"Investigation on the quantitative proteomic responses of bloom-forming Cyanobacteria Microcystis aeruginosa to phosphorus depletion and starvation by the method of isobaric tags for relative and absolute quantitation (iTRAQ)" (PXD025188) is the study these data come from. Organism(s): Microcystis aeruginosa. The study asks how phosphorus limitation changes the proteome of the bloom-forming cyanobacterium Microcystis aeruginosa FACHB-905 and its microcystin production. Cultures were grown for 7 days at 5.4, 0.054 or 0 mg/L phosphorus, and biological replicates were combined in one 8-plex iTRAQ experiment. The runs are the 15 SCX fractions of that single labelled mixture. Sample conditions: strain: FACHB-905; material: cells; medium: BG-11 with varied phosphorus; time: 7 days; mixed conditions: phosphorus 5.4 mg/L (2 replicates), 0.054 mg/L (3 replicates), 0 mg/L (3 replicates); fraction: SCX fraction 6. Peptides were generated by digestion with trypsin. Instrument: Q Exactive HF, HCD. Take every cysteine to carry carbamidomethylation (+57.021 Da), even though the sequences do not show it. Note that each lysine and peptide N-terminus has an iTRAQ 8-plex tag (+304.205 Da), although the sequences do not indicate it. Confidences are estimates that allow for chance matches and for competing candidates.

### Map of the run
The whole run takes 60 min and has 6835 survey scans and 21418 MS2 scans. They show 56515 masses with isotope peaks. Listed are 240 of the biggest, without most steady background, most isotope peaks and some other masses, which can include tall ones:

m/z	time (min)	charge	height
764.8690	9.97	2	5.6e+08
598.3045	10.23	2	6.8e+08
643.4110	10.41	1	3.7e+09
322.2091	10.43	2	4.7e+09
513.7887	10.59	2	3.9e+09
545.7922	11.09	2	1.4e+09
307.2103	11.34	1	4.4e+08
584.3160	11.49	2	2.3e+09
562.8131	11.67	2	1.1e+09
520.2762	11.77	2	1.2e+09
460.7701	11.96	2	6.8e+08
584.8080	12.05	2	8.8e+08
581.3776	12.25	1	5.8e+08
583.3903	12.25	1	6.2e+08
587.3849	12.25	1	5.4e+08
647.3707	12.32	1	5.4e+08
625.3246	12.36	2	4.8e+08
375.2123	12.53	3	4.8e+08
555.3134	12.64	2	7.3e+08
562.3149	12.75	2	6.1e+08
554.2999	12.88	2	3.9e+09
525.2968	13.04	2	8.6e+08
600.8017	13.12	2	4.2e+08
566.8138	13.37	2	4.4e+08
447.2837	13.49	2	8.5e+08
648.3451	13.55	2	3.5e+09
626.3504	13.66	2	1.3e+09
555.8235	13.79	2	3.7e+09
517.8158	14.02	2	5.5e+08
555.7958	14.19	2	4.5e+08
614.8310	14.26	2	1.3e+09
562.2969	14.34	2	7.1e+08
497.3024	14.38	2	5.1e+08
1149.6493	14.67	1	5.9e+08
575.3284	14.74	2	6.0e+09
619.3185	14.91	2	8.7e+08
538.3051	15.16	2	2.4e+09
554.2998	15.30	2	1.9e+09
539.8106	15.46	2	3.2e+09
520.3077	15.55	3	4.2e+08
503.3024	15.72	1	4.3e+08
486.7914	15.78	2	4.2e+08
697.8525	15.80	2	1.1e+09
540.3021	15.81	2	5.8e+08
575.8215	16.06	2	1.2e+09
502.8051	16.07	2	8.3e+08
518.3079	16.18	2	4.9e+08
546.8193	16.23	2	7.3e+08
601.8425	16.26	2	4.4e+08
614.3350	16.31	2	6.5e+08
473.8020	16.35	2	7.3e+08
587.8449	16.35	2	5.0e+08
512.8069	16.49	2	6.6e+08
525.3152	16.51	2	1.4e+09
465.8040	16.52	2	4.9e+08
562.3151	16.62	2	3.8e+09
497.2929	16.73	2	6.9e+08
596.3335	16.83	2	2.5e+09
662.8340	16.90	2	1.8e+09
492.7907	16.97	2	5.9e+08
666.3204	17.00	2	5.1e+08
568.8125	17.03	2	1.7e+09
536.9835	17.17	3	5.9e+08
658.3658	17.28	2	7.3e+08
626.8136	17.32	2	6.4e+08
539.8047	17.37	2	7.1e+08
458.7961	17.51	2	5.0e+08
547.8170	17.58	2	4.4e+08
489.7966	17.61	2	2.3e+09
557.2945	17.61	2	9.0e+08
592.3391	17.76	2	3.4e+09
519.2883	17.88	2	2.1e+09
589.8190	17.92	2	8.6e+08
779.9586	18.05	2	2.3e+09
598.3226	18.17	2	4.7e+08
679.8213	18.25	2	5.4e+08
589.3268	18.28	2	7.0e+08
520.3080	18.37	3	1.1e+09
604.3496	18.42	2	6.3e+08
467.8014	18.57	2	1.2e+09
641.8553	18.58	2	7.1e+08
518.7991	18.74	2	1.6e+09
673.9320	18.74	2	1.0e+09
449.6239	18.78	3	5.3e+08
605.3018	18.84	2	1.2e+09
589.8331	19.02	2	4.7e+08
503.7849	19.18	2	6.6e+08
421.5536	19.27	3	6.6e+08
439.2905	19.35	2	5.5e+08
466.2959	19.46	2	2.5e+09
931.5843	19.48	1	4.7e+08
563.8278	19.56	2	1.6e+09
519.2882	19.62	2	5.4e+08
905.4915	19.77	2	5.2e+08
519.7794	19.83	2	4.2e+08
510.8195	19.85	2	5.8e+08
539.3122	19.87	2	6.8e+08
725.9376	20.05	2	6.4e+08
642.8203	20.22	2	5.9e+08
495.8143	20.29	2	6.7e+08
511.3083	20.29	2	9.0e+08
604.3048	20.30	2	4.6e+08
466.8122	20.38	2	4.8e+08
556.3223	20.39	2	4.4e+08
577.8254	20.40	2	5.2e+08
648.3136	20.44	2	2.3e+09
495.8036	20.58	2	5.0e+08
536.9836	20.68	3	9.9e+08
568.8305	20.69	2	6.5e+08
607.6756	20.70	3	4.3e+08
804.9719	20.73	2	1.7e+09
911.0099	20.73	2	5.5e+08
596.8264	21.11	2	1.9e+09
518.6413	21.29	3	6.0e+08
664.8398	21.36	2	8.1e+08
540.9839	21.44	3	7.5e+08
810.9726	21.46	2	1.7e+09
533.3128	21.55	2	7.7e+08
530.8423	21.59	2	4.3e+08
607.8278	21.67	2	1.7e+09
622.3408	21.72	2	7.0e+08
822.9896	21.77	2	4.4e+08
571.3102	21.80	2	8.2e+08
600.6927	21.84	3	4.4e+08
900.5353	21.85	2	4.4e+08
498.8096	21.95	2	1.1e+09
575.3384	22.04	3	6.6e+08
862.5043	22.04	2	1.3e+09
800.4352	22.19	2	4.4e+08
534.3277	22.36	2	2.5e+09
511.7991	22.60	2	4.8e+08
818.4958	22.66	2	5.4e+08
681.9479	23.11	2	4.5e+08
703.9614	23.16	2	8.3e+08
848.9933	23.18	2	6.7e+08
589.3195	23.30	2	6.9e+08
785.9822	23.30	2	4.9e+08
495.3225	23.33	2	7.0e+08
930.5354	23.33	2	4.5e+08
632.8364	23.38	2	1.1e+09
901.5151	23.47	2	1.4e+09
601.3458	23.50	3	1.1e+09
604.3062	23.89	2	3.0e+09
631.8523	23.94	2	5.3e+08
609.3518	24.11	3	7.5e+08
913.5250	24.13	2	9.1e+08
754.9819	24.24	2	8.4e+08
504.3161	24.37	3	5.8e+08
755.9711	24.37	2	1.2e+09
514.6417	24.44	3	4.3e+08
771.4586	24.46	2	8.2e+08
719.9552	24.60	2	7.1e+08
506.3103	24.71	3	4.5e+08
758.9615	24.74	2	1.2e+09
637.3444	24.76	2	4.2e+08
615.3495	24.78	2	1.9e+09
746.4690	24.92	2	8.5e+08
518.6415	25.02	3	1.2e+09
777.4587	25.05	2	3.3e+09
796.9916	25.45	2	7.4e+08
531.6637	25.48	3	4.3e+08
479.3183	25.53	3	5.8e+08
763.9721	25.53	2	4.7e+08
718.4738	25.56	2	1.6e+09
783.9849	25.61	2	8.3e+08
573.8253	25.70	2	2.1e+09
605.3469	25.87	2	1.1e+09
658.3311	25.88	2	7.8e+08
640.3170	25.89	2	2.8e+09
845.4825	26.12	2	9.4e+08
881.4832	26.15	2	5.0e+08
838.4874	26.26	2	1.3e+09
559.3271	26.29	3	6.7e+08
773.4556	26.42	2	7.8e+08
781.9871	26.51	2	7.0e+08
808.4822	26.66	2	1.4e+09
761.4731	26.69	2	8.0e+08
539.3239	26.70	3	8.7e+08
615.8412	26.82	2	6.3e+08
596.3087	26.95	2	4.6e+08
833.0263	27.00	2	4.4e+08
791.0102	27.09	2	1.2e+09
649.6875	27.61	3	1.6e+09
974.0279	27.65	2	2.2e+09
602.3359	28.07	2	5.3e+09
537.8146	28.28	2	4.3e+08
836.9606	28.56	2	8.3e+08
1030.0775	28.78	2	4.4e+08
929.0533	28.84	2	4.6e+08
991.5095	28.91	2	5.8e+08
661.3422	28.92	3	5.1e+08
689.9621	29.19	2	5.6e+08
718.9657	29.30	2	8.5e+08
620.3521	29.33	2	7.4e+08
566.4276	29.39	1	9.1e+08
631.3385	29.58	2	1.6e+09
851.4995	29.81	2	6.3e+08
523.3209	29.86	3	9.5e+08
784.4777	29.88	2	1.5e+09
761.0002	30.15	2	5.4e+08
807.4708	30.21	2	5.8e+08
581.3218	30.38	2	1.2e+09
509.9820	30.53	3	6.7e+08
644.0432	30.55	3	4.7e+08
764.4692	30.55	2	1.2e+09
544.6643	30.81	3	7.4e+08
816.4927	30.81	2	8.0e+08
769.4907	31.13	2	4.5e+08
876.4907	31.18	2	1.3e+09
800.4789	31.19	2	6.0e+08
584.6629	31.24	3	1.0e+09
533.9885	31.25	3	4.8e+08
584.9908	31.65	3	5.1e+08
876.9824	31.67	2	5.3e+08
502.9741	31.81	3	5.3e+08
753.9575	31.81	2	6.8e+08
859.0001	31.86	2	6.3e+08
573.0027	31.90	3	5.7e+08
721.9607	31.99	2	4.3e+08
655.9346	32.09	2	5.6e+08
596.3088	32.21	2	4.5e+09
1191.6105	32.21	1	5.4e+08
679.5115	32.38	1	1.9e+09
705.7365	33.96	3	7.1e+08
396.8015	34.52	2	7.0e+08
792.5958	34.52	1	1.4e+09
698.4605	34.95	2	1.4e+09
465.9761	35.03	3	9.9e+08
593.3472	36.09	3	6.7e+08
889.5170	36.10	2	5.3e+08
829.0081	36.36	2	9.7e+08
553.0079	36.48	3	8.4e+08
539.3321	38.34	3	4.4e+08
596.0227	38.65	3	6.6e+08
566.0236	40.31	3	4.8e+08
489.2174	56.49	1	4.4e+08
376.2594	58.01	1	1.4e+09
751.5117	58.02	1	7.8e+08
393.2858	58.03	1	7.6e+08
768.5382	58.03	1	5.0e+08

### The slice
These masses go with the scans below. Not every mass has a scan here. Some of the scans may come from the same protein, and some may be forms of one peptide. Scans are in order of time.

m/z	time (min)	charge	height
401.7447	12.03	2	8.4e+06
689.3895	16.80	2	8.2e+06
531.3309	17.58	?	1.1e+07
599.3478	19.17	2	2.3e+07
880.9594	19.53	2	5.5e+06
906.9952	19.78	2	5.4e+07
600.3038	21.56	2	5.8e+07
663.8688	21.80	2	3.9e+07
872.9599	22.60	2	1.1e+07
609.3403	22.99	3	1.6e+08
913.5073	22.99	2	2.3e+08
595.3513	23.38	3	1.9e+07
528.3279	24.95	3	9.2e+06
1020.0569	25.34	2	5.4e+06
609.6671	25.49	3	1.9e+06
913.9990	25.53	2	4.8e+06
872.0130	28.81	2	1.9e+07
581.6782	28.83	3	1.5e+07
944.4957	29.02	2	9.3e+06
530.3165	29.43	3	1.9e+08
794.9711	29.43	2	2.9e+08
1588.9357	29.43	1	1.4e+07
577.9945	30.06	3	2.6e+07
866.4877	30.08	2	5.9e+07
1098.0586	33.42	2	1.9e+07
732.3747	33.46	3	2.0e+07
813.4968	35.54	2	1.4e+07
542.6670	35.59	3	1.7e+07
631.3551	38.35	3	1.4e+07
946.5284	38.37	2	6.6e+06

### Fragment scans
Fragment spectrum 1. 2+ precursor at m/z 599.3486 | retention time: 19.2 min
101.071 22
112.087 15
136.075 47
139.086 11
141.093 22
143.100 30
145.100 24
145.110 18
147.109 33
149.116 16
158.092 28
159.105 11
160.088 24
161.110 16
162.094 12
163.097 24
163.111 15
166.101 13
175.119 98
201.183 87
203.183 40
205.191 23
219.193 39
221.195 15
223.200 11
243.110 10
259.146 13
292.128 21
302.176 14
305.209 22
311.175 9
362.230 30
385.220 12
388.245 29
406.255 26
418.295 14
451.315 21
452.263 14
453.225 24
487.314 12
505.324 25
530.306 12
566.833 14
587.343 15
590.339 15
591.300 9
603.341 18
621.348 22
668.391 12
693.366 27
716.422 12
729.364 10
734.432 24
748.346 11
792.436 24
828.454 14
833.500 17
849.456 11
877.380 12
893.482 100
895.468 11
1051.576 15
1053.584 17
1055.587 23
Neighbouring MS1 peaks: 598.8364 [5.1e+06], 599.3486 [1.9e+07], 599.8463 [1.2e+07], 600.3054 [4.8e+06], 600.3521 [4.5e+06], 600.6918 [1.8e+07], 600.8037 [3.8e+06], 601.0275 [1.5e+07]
ID: TVYQNLR
Certainty: 95%
Source protein: Cation-transporting P-type ATPase (MAE_08270, B0JQJ0)
Peak labels: 101.071 imm. Q | 112.087 imm. R-NH3 | 136.075 imm. Y | 158.092 y1-NH3 | 175.119 y1 | 385.220 y3-NH3 | 406.255 b1 | 487.314 b2-H2O | 505.324 b2 | 530.306 y4 | 590.339 precursor-H2O²⁺ | 668.391 b3 | 693.366 y5 | 792.436 y6

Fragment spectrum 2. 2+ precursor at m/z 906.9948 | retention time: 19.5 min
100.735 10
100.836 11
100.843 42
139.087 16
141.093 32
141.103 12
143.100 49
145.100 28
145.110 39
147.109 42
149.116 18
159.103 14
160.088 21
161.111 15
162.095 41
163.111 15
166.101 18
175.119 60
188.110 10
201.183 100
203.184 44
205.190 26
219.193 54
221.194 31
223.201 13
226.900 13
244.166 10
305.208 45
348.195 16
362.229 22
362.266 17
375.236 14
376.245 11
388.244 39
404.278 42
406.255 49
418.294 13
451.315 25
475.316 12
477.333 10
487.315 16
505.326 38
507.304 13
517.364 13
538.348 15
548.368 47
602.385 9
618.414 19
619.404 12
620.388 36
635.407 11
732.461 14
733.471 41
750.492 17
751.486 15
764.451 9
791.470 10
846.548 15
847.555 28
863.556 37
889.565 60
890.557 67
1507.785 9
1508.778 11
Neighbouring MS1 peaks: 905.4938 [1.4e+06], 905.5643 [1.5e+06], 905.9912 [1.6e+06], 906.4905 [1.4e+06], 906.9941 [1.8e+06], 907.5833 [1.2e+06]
ID: TVIGEEN(deam)ESPK via the M+1 peak
Certainty: 70%
Could also be: TVIGEENESPK via the M+2 peak 5%
A deamidated peptide is hard to tell from a heavier isotope of the unmodified one.
Source protein: Phosphoenolpyruvate carboxylase (ppc, B0JPY0), if the peptide is right
Peak labels, assuming the first: 305.208 intact tag | 406.255 b1 | 451.315 y1 | 477.333 a2 | 487.315 b2-H2O | 505.326 b2 | 548.368 y2 | 618.414 b3 | 635.407 y3 | 764.451 y4

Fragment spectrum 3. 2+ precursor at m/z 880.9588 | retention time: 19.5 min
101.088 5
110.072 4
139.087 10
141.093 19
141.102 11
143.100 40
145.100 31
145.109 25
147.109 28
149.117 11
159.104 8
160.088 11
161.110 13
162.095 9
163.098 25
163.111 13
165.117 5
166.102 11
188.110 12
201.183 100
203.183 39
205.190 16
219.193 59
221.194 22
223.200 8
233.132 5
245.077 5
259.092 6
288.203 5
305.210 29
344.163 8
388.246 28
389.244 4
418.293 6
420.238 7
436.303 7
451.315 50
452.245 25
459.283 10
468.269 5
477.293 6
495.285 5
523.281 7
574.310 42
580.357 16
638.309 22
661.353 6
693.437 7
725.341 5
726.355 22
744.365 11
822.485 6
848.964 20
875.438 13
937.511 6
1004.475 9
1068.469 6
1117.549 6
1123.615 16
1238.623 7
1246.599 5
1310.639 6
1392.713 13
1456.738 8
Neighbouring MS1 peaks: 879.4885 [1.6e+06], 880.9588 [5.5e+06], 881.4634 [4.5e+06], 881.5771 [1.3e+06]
ID: M(ox)AN(deam)SVDEIEK
Certainty: 99%
Source protein: oligopeptidase A (MAE_12310, B0JT09)
Peak labels: 305.210 intact tag | 451.315 y1 | 452.245 b1 | 459.283 b2-CH4SO | 495.285 a2 | 523.281 b2 | 574.310 b3-CH4SO | 580.357 y2 | 638.309 b3 | 693.437 y3 | 725.341 b4 | 822.485 y4 | 848.964 precursor-CH4SO²⁺ | 875.438 b6-CH4SO | 937.511 y5 | 1004.475 b7-CH4SO | 1068.469 b7 | 1123.615 y7 | 1238.623 y8 | 1246.599 b9-CH4SO

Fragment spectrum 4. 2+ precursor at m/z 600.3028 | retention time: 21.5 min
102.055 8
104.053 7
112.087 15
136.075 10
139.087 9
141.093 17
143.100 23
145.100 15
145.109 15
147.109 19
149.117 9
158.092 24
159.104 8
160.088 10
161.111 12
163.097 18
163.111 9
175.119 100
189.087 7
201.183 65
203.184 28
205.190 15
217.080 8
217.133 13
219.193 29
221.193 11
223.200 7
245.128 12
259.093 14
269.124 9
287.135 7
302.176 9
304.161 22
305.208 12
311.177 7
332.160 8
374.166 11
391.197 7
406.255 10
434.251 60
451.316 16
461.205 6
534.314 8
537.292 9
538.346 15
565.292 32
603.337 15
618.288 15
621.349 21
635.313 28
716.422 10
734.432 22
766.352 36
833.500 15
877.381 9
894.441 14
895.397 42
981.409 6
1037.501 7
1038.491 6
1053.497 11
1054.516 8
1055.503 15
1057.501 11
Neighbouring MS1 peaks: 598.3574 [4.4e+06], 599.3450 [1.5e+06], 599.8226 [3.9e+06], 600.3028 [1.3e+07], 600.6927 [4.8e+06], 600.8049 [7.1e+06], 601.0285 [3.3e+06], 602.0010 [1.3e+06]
ID: EMPFSER
Certainty: 70%
Source protein: Phosphoenolpyruvate carboxylase (ppc, B0JPY0), if the peptide is right
Peak labels: 102.055 imm. E | 104.053 imm. M | 112.087 imm. R-NH3 | 158.092 y1-NH3 | 175.119 y1 | 287.135 y2-NH3 | 304.161 y2 | 332.160 internal PFS | 374.166 y3-NH3 | 391.197 y3 | 406.255 a1 | 434.251 b1 | 461.205 internal PFSE | 537.292 a2 | 565.292 b2 | 618.288 y5-NH3 | 635.313 y5 | 766.352 y6

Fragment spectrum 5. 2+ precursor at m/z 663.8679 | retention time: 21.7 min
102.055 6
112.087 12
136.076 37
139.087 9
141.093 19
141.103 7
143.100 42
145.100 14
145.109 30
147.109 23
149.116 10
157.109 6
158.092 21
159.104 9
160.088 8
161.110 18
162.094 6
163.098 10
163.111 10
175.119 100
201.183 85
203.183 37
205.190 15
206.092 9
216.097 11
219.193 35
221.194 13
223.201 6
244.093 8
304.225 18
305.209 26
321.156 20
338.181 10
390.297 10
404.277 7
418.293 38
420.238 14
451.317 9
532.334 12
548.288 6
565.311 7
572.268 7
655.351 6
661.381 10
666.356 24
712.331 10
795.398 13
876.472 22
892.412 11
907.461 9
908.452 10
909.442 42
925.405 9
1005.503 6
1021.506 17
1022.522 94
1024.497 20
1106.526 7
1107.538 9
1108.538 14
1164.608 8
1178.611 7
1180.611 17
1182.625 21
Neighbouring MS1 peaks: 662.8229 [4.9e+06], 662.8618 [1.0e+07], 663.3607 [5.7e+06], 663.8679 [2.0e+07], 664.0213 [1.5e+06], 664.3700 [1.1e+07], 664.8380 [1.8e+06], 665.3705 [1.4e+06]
ID: LNETNIYR
Certainty: 99%
Source protein: Phosphoenolpyruvate carboxylase (ppc, B0JPY0)
Peak labels: 102.055 imm. E | 112.087 imm. R-NH3 | 136.076 imm. Y | 157.109 y1-H2O | 158.092 y1-NH3 | 175.119 y1 | 321.156 y2-NH3 | 338.181 y2 | 390.297 a1 | 418.293 b1 | 532.334 b2 | 565.311 y4 | 655.351 precursor-NH3²⁺ | 661.381 b3 | 666.356 y5 | 795.398 y6 | 876.472 b5 | 892.412 y7-NH3 | 909.442 y7

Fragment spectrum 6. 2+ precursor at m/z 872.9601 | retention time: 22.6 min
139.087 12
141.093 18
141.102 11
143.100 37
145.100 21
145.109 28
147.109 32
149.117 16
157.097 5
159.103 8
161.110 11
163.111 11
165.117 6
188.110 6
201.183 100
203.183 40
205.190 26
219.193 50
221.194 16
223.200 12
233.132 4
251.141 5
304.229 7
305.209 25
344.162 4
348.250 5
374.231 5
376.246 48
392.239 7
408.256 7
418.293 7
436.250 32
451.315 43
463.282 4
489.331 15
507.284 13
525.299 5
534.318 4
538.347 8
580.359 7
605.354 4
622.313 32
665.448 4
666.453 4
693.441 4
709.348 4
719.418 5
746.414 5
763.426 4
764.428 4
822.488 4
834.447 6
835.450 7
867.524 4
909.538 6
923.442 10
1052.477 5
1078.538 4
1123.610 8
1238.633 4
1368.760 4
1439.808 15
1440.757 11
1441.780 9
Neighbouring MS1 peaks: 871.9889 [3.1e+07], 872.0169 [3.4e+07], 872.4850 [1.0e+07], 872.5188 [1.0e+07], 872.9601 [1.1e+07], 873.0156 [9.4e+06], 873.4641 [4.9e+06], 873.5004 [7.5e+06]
Relative to scan 3, the neutral mass is about 16.00 Da lighter. The peaks in common include scan 3's y1, y2, y3, y4, y7 and y8. Shifted by that mass: that scan's b1 to 436.250, b2 to 507.284, b3 to 622.313, b4 to 709.348, b7 to 1052.477.
ID: MAN(deam)SVDEIEK
Certainty: 99%
Source protein: oligopeptidase A (MAE_12310, B0JT09)
Peak labels: 305.209 intact tag | 408.256 a1 | 436.250 b1 | 451.315 y1 | 507.284 b2 | 580.359 y2 | 622.313 b3 | 693.441 y3 | 709.348 b4 | 822.488 y4 | 923.442 b6 | 1052.477 b7 | 1123.610 y7 | 1238.633 y8

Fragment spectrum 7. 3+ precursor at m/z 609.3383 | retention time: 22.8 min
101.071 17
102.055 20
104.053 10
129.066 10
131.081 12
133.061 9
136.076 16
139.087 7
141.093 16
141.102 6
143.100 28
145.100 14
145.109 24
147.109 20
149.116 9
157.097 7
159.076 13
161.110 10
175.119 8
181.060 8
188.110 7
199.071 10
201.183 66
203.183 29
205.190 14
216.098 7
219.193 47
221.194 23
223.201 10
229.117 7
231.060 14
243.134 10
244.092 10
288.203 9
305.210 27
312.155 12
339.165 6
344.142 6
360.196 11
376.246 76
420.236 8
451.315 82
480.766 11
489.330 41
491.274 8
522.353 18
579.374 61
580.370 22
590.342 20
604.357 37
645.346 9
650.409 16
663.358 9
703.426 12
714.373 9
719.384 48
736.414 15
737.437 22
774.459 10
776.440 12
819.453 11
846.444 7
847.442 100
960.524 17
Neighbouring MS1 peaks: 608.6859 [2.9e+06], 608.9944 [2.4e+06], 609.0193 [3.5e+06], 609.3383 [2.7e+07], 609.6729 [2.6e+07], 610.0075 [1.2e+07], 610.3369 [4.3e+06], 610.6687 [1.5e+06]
ID: ALDDQLESAGAK
Certainty: 99%
Source protein: VWFA domain-containing protein (MAE_06250, B0JPD6)
Peak labels: 101.071 imm. Q | 102.055 imm. E | 129.066 internal AG | 131.081 internal SA-CO | 159.076 internal SA | 216.098 internal SAG | 229.117 internal LD | 231.060 internal DD | 243.134 internal LE | 244.092 internal DQ | 305.210 intact tag | 344.142 internal LDD | 376.246 b1 | 451.315 y1 | 489.330 b2 | 522.353 y2 | 579.374 y3 | 604.357 b3 | 650.409 y4 | 719.384 b4 | 737.437 y5 | 847.442 b5 | 960.524 b6

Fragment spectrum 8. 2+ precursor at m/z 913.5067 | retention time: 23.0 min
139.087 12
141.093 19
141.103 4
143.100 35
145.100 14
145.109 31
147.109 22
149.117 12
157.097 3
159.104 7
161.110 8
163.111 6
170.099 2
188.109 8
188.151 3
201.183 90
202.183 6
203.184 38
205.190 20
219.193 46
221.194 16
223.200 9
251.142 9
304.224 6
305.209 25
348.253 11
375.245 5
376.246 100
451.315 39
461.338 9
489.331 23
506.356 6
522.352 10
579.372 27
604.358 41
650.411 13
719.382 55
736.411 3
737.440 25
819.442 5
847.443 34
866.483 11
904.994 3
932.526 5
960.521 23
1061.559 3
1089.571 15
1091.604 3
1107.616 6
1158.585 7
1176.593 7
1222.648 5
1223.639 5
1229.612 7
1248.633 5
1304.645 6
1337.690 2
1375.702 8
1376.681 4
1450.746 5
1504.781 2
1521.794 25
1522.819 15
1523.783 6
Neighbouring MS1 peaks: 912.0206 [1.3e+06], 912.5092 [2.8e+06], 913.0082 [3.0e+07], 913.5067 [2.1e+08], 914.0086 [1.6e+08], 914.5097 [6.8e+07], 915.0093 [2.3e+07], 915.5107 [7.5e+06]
The same neutral mass as scan 7, at another charge and at about the same time. Shared peaks include that scan's b4, b5, b6, y1, y2, y3, y4 and y5.
ID: ALDDQLESAGAK
Certainty: 99%
Source protein: VWFA domain-containing protein (MAE_06250, B0JPD6)
Peak labels: 305.209 intact tag | 348.253 a1 | 376.246 b1 | 451.315 y1 | 461.338 a2 | 489.331 b2 | 522.352 y2 | 579.372 y3 | 604.358 b3 | 650.411 y4 | 719.382 b4 | 737.440 y5 | 819.442 a5 | 847.443 b5 | 866.483 y6 | 904.994 precursor-NH3²⁺ | 932.526 a6 | 960.521 b6 | 1089.571 b7 | 1107.616 y8 | 1158.585 b8-H2O | 1176.593 b8 | 1222.648 y9 | 1229.612 b9-H2O | 1304.645 b10 | 1337.690 y10 | 1375.702 b11 | 1450.746 y11

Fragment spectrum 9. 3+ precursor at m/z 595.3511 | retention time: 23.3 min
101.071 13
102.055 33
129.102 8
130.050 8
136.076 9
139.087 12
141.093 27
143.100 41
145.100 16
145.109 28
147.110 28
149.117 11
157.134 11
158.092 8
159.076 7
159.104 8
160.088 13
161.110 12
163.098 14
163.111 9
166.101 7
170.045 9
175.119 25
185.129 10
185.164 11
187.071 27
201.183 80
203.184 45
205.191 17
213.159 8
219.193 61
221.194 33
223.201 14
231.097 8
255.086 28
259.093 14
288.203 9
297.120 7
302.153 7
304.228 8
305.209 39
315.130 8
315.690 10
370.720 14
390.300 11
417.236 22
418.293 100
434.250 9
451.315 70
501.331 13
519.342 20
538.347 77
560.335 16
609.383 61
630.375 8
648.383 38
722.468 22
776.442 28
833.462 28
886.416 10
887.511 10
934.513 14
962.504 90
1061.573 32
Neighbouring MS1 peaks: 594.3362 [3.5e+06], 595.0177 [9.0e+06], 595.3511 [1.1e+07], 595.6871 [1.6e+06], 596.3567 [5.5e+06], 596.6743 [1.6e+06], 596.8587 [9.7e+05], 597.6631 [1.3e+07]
ID: ITEQGEVLASK via the M+1 peak
Certainty: 99%
Source protein: Phosphoenolpyruvate carboxylase (ppc, B0JPY0)
Peak labels: 101.071 imm. Q | 102.055 imm. E | 157.134 internal LA-CO | 159.076 internal AS | 185.129 internal LA | 185.164 internal VL-CO | 187.071 internal GE | 213.159 internal VL | 231.097 internal TE | 297.120 internal EQG-H2O | 305.209 intact tag | 315.130 internal EQG | 390.300 a1 | 418.293 b1 | 451.315 y1 | 501.331 b2-H2O | 519.342 b2 | 538.347 y2 | 609.383 y3 | 630.375 b3-H2O | 648.383 b3 | 722.468 y4 | 776.442 b4 | 833.462 b5 | 934.513 a6 | 962.504 b6 | 1061.573 b7

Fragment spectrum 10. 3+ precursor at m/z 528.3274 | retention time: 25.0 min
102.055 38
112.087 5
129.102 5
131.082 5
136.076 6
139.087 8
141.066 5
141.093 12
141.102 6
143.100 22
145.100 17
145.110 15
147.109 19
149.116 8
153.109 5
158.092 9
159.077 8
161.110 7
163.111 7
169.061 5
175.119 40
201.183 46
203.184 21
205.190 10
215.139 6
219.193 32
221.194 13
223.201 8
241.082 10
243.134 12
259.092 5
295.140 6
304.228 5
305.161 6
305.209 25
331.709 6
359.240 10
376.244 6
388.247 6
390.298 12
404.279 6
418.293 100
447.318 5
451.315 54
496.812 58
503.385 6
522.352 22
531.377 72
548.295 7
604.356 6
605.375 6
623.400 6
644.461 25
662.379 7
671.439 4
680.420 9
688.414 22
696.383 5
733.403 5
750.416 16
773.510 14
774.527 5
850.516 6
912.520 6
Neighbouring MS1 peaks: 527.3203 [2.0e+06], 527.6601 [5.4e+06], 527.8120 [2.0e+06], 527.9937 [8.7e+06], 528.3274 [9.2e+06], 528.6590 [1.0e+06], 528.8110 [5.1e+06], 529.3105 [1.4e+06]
ID: LILEEGTAK via the M+1 peak
Certainty: 99%
Source protein: Succinate dehydrogenase flavoprotein subunit (MAE_56250, B0JHN5)
Peak labels: 102.055 imm. E | 305.209 intact tag | 331.709 y4-H2O²⁺ | 390.298 a1 | 418.293 b1 | 451.315 y1 | 503.385 a2 | 522.352 y2 | 531.377 b2 | 623.400 y3 | 644.461 b3 | 680.420 y4 | 773.510 b4

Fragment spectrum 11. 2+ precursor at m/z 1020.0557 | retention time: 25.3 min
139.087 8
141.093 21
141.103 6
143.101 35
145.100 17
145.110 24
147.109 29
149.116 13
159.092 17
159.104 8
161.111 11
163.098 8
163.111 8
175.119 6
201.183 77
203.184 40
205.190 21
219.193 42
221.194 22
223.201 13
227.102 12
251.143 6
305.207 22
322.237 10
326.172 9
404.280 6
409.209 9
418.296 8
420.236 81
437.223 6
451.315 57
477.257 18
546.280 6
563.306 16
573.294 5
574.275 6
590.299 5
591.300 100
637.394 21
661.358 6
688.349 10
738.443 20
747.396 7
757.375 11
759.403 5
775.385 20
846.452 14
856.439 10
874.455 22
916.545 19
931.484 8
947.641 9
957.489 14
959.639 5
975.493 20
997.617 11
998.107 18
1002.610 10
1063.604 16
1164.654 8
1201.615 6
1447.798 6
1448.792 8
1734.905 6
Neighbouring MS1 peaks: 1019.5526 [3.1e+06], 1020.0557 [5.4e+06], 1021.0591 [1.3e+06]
ID: DGNPSVTPEVTWK via the M+1 peak
Certainty: 99%
Source protein: Phosphoenolpyruvate carboxylase (ppc, B0JPY0)
Peak labels: 159.092 imm. W | 227.102 internal PE | 326.172 internal PEV | 420.236 b1 | 451.315 y1 | 477.257 b2 | 563.306 a3 | 573.294 b3-H2O | 574.275 b3-NH3 | 591.300 b3 | 637.394 y2 | 688.349 b4 | 738.443 y3 | 757.375 b5-H2O | 775.385 b5 | 846.452 a6 | 856.439 b6-H2O | 874.455 b6 | 957.489 b7-H2O | 975.493 b7 | 1063.604 y6 | 1164.654 y7 | 1447.798 y10 | 1448.792 y10 iso1

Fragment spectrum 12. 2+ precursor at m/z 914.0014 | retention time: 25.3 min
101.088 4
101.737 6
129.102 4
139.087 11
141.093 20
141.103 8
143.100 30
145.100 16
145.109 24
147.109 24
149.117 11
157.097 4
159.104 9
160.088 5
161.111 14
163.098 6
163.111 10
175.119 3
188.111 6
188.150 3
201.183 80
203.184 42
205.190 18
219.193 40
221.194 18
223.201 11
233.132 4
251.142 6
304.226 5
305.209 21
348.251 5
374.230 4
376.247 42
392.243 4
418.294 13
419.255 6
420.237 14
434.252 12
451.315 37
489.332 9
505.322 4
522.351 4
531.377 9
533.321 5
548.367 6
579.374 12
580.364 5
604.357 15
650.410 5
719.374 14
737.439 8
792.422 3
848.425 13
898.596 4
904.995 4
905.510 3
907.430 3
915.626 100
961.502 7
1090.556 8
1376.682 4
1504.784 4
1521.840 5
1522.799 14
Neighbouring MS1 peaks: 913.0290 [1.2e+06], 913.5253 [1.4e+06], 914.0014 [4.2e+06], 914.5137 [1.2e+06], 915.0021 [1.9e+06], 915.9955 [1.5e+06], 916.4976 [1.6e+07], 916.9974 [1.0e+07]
Against scan 8, this peptide measures about 0.99 Da heavier. The peaks in common include that scan's b2, b3, b4, y1, y2, y3, y4 and y5. Shifted by that mass: that scan's b5 to 848.425, b6 to 961.502, b7 to 1090.556, b11 to 1376.682.
ID: ALDDQ(deam)LESAGAK
Certainty: 99%
Source protein: VWFA domain-containing protein (MAE_06250, B0JPD6)
Peak labels: 305.209 intact tag | 348.251 a1 | 376.247 b1 | 451.315 y1 | 489.332 b2 | 505.322 y2-NH3 | 522.351 y2 | 579.374 y3 | 604.357 b3 | 650.410 y4 | 719.374 b4 | 737.439 y5 | 848.425 b5 | 904.995 precursor-H2O²⁺ | 961.502 b6 | 1090.556 b7 | 1376.682 b11

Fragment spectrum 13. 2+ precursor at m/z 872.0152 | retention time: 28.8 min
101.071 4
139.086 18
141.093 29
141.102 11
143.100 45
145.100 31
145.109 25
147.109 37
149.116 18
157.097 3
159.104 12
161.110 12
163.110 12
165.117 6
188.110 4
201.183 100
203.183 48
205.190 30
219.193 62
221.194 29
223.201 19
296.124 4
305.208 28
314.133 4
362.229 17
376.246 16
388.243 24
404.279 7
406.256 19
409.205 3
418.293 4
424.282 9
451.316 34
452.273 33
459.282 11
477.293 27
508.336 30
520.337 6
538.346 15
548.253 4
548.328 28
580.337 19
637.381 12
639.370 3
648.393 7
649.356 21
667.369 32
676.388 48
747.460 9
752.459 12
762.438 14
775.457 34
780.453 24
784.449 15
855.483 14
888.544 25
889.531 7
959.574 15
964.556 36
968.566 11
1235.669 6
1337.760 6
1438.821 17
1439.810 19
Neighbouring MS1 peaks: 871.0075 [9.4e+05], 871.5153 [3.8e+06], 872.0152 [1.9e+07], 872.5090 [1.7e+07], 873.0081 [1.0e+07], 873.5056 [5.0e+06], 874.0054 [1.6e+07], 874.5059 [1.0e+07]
ID: TAAQVLAFEGK
Certainty: 99%
Source protein: Cation-transporting P-type ATPase (MAE_08270, B0JQJ0)
Peak labels: 101.071 imm. Q | 305.208 intact tag | 406.256 b1 | 451.316 y1 | 459.282 b2-H2O | 477.293 b2 | 508.336 y2 | 520.337 a3 | 548.328 b3 | 637.381 y3 | 648.393 a4 | 676.388 b4 | 747.460 a5 | 775.457 b5 | 784.449 y4 | 855.483 y5 | 888.544 b6 | 959.574 b7 | 968.566 y6 | 1235.669 b9 | 1337.760 y10

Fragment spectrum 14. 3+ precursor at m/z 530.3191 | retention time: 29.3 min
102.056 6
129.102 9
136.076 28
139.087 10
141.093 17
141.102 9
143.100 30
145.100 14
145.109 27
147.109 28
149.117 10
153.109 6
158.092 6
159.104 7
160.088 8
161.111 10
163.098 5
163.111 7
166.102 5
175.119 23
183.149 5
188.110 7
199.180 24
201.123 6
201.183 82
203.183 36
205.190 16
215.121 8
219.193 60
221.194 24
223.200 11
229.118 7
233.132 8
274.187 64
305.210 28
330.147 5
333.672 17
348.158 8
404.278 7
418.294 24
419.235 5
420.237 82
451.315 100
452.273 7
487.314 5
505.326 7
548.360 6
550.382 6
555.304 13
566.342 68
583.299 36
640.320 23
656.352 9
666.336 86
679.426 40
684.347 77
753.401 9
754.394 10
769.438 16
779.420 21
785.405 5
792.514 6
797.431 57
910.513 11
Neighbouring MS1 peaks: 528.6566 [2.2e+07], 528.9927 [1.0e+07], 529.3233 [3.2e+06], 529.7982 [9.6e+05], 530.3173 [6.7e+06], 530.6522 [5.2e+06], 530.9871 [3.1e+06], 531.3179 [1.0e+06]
ID: DYTLIIDK
Certainty: 99%
Source protein: VWFA domain-containing protein (MAE_06250, B0JPD6)
Peak labels: 136.076 imm. Y | 201.123 internal ID-CO | 229.118 internal ID | 305.210 intact tag | 420.237 b1 | 451.315 y1 | 555.304 a2 | 566.342 y2 | 583.299 b2 | 656.352 a3 | 666.336 b3-H2O | 679.426 y3 | 684.347 b3 | 769.438 a4 | 779.420 b4-H2O | 792.514 y4 | 797.431 b4 | 910.513 b5

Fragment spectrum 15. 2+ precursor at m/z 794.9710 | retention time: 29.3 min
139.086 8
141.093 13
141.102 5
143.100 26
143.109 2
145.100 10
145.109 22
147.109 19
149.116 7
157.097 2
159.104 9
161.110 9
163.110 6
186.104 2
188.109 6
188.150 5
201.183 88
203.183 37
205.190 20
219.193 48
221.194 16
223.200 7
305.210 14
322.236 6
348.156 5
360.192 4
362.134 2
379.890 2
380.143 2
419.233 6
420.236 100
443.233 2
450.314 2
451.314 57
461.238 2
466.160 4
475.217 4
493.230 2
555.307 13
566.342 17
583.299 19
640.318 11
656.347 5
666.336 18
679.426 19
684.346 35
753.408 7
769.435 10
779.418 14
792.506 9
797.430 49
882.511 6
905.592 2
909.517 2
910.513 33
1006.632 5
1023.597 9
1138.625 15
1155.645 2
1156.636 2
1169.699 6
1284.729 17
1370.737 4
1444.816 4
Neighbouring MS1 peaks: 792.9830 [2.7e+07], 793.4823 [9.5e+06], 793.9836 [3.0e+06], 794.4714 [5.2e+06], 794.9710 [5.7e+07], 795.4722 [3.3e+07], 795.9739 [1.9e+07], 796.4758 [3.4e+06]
Same neutral mass as scan 14, at another charge and at about the same time. Shared peaks include scan 14's b2, b3, b4, b5, y1, y2, y3 and y4.
ID: DYTLIIDK
Certainty: 99%
Source protein: VWFA domain-containing protein (MAE_06250, B0JPD6)
Peak labels: 305.210 intact tag | 420.236 b1 | 451.314 y1 | 555.307 a2 | 566.342 y2 | 583.299 b2 | 656.347 a3 | 666.336 b3-H2O | 679.426 y3 | 684.346 b3 | 769.435 a4 | 779.418 b4-H2O | 792.506 y4 | 797.430 b4 | 905.592 y5 | 910.513 b5 | 1006.632 y6 | 1023.597 b6 | 1138.625 b7 | 1169.699 y7

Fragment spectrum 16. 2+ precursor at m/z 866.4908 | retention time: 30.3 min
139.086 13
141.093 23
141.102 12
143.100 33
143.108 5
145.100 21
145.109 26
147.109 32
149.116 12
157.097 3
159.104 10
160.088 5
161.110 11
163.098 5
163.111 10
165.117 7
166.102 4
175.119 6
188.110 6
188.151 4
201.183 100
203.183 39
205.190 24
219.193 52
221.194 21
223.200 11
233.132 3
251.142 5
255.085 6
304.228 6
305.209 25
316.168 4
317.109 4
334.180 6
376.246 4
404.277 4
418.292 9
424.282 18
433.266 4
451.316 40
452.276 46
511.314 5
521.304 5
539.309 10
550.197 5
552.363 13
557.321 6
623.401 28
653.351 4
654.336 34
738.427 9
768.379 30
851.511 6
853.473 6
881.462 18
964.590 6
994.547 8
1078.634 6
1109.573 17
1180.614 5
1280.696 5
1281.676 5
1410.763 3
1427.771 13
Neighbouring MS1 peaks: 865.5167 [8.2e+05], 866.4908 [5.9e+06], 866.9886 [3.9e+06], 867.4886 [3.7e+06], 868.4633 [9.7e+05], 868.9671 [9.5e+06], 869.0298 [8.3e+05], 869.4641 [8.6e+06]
ID: FSN(deam)NILDATK
Certainty: 95%
Source protein: oligopeptidase A (MAE_12310, B0JT09)
Peak labels: 305.209 intact tag | 317.109 internal SN(deam)N | 424.282 a1 | 451.316 y1 | 452.276 b1 | 511.314 a2 | 521.304 b2-H2O | 539.309 b2 | 552.363 y2 | 623.401 y3 | 654.336 b3 | 738.427 y4 | 768.379 b4 | 851.511 y5 | 853.473 a5 | 881.462 b5 | 964.590 y6 | 994.547 b6 | 1078.634 y7 | 1109.573 b7 | 1180.614 b8 | 1280.696 y9

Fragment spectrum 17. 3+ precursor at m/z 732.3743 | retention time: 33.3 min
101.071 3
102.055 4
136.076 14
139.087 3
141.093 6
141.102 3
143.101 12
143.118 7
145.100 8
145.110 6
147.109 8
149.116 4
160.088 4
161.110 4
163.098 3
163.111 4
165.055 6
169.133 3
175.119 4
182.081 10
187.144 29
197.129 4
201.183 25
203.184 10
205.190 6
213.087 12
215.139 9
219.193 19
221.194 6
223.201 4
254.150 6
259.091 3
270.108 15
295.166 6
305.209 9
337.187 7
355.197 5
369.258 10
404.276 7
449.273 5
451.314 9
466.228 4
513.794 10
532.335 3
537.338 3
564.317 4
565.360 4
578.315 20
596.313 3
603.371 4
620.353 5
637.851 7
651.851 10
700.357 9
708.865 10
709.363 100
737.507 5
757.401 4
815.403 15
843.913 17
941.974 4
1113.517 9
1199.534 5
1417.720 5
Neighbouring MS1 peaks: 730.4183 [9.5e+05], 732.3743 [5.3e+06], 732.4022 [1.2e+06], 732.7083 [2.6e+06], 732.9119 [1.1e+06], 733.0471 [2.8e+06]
ID: KCEEFDPDGITIY
Certainty: 99%
Source protein: VWFA domain-containing protein (MAE_06250, B0JPD6)
Peak labels: 102.055 imm. E | 136.076 imm. Y | 182.081 y1 | 187.144 internal IT-CO | 197.129 internal IT-H2O | 213.087 internal DP | 215.139 internal IT | 259.091 internal EE | 270.108 internal PDG | 295.166 y2 | 305.209 intact tag | 369.258 b1²⁺ | 449.273 b2²⁺ | 513.794 b3²⁺ | 578.315 b4²⁺ | 651.851 b5²⁺ | 700.357 b6-H2O²⁺ | 709.363 b6²⁺ | 737.507 b1 | 815.403 b8²⁺ | 843.913 b9²⁺ | 941.974 b11-H2O²⁺ | 1417.720 b6

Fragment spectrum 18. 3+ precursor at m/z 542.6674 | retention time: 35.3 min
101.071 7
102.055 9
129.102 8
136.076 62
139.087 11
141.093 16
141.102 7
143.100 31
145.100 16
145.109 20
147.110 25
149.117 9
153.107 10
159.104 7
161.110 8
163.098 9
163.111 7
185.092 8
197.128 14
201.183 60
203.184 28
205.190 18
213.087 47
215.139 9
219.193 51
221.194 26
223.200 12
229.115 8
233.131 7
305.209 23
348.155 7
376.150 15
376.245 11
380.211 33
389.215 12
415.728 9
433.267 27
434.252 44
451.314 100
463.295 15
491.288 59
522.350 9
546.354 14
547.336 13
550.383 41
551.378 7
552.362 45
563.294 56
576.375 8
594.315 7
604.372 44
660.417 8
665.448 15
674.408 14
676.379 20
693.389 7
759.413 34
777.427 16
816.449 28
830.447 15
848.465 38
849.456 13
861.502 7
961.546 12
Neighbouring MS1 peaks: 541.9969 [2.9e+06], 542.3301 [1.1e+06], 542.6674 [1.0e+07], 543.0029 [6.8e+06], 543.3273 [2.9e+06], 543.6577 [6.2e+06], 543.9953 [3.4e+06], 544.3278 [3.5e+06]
ID: EEITALLTK
Certainty: 99%
Source protein: Succinate dehydrogenase flavoprotein subunit (MAE_56250, B0JHN5)
Peak labels: 102.055 imm. E | 305.209 intact tag | 434.252 b1 | 451.314 y1 | 552.362 y2 | 563.294 b2 | 665.448 y3 | 676.379 b3 | 759.413 b4-H2O | 777.427 b4 | 830.447 b5-H2O | 848.465 b5 | 961.546 b6

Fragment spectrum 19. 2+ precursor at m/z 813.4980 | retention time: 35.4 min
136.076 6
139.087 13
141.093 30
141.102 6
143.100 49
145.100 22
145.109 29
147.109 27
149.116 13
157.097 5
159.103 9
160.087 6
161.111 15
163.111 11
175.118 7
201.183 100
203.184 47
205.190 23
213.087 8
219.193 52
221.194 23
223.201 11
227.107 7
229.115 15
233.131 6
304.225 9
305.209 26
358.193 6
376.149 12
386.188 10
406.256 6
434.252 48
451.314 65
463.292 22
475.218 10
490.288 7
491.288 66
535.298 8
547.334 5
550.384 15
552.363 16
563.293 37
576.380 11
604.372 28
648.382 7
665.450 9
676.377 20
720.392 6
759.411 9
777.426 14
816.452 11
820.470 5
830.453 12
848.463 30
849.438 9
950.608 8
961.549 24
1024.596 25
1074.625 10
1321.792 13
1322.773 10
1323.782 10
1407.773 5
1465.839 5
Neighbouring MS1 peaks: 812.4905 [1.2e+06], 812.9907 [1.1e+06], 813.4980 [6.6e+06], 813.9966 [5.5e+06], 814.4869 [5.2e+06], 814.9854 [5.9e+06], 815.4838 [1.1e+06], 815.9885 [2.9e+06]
The same neutral mass as scan 18, at another charge and at about the same time. The peaks in common include scan 18's b2, b3, b4, b5, b6, y1, y2 and y3.
ID: EEITALLTK
Certainty: 99%
Source protein: Succinate dehydrogenase flavoprotein subunit (MAE_56250, B0JHN5)
Peak labels: 305.209 intact tag | 406.256 a1 | 434.252 b1 | 451.314 y1 | 535.298 a2 | 552.363 y2 | 563.293 b2 | 648.382 a3 | 665.450 y3 | 676.377 b3 | 759.411 b4-H2O | 777.426 b4 | 820.470 a5 | 830.453 b5-H2O | 848.463 b5 | 950.608 y6 | 961.549 b6 | 1074.625 b7

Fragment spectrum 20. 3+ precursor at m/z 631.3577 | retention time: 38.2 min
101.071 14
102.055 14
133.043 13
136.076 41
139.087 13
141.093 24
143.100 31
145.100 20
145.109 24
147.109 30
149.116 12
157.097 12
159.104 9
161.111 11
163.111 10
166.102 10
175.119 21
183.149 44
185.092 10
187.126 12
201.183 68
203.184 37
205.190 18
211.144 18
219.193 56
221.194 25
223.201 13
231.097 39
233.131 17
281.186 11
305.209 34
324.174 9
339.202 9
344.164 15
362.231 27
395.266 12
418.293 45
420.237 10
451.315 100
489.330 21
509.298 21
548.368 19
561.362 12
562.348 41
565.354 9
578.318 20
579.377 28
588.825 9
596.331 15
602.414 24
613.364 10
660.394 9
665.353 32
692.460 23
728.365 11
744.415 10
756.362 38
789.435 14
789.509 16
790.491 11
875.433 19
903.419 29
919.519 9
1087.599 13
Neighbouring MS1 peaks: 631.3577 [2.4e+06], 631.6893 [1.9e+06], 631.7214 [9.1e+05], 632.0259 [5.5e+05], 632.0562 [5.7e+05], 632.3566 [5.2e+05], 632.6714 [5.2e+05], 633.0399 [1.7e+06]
ID: GFSCFLSPLQK
Certainty: 98%
Source protein: Putative glutamate--cysteine ligase (MAE_06920, B0JQ55)
Peak labels: 101.071 imm. Q | 133.043 imm. C(cam) | 305.209 intact tag | 339.202 internal PLQ | 362.231 b1 | 395.266 y4²⁺ | 451.315 y1 | 509.298 b2 | 561.362 y2-H2O | 562.348 y2-NH3 | 578.318 b3-H2O | 579.377 y2 | 596.331 b3 | 692.460 y3 | 728.365 a4 | 756.362 b4 | 789.509 y4 | 875.433 a5 | 903.419 b5

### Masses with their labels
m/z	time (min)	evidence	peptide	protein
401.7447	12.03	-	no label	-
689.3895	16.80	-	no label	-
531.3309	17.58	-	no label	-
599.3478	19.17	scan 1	TVYQNLR	Cation-transporting P-type ATPase (B0JQJ0)
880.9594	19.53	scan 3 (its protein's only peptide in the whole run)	M(ox)AN(deam)SVDEIEK	oligopeptidase A (B0JT09) (rests on one peptide)
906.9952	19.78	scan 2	TVIGEEN(deam)ESPK via the M+1 peak (uncertain)	ppc, if the peptide is right
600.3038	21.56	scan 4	EMPFSER (uncertain)	ppc, if the peptide is right
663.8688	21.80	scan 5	LNETNIYR	ppc
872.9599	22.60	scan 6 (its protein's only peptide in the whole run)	MAN(deam)SVDEIEK	oligopeptidase A (B0JT09) (rests on one peptide)
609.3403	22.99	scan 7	ALDDQLESAGAK	VWFA domain-containing protein (B0JPD6)
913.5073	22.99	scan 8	ALDDQLESAGAK	VWFA domain-containing protein (B0JPD6)
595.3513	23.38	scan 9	ITEQGEVLASK via the M+1 peak	ppc
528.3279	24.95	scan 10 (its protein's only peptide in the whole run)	LILEEGTAK via the M+1 peak	Succinate dehydrogenase flavoprotein subunit (B0JHN5) (rests on one peptide)
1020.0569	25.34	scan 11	DGNPSVTPEVTWK via the M+1 peak	ppc
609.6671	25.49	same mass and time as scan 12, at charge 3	ALDDQ(deam)LESAGAK	VWFA domain-containing protein (B0JPD6)
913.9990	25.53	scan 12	ALDDQ(deam)LESAGAK	VWFA domain-containing protein (B0JPD6)
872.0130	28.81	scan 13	TAAQVLAFEGK	Cation-transporting P-type ATPase (B0JQJ0)
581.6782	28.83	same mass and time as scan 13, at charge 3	TAAQVLAFEGK	Cation-transporting P-type ATPase (B0JQJ0)
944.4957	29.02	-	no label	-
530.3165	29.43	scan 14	DYTLIIDK	VWFA domain-containing protein (B0JPD6)
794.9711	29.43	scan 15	DYTLIIDK	VWFA domain-containing protein (B0JPD6)
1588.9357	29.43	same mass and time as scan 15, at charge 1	DYTLIIDK	VWFA domain-containing protein (B0JPD6)
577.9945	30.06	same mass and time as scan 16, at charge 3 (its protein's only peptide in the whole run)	FSN(deam)NILDATK	oligopeptidase A (B0JT09) (rests on one peptide)
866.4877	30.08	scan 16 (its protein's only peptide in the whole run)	FSN(deam)NILDATK	oligopeptidase A (B0JT09) (rests on one peptide)
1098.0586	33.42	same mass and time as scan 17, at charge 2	KCEEFDPDGITIY	VWFA domain-containing protein (B0JPD6)
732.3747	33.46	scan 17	KCEEFDPDGITIY	VWFA domain-containing protein (B0JPD6)
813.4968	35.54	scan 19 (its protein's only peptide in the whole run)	EEITALLTK	Succinate dehydrogenase flavoprotein subunit (B0JHN5) (rests on one peptide)
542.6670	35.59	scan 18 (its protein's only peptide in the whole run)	EEITALLTK	Succinate dehydrogenase flavoprotein subunit (B0JHN5) (rests on one peptide)
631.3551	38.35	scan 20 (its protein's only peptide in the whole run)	GFSCFLSPLQK	Putative glutamate--cysteine ligase (B0JQ55) (rests on one peptide)
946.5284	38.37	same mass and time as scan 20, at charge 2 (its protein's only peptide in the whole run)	GFSCFLSPLQK	Putative glutamate--cysteine ligase (B0JQ55) (rests on one peptide)

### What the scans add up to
- Scans 1 and 13: 2 peptides of Cation-transporting P-type ATPase (MAE_08270, B0JQJ0). These scans cover residues 585-595 and 692-698 of its 910 residues.
- Scans 3, 6 and 16: 2 peptides of oligopeptidase A (MAE_12310, B0JT09). These scans cover residues 168-177 and 291-300 of its 683 residues.
- Scans 5, 9 and 11: 3 peptides of Phosphoenolpyruvate carboxylase (ppc, B0JPY0). These scans cover residues 317-329, 426-433 and 729-739 of its 1018 residues. Scans 2 and 4 may belong here too.
- Scans 7, 8, 12, 14, 15 and 17: 3 peptides of VWFA domain-containing protein (MAE_06250, B0JPD6). These scans cover residues 6-13, 42-54 and 163-174 of its 201 residues.
- Scans 10, 18 and 19: 2 peptides of Succinate dehydrogenase flavoprotein subunit (MAE_56250, B0JHN5). These scans cover residues 161-169 and 432-440 of its 575 residues.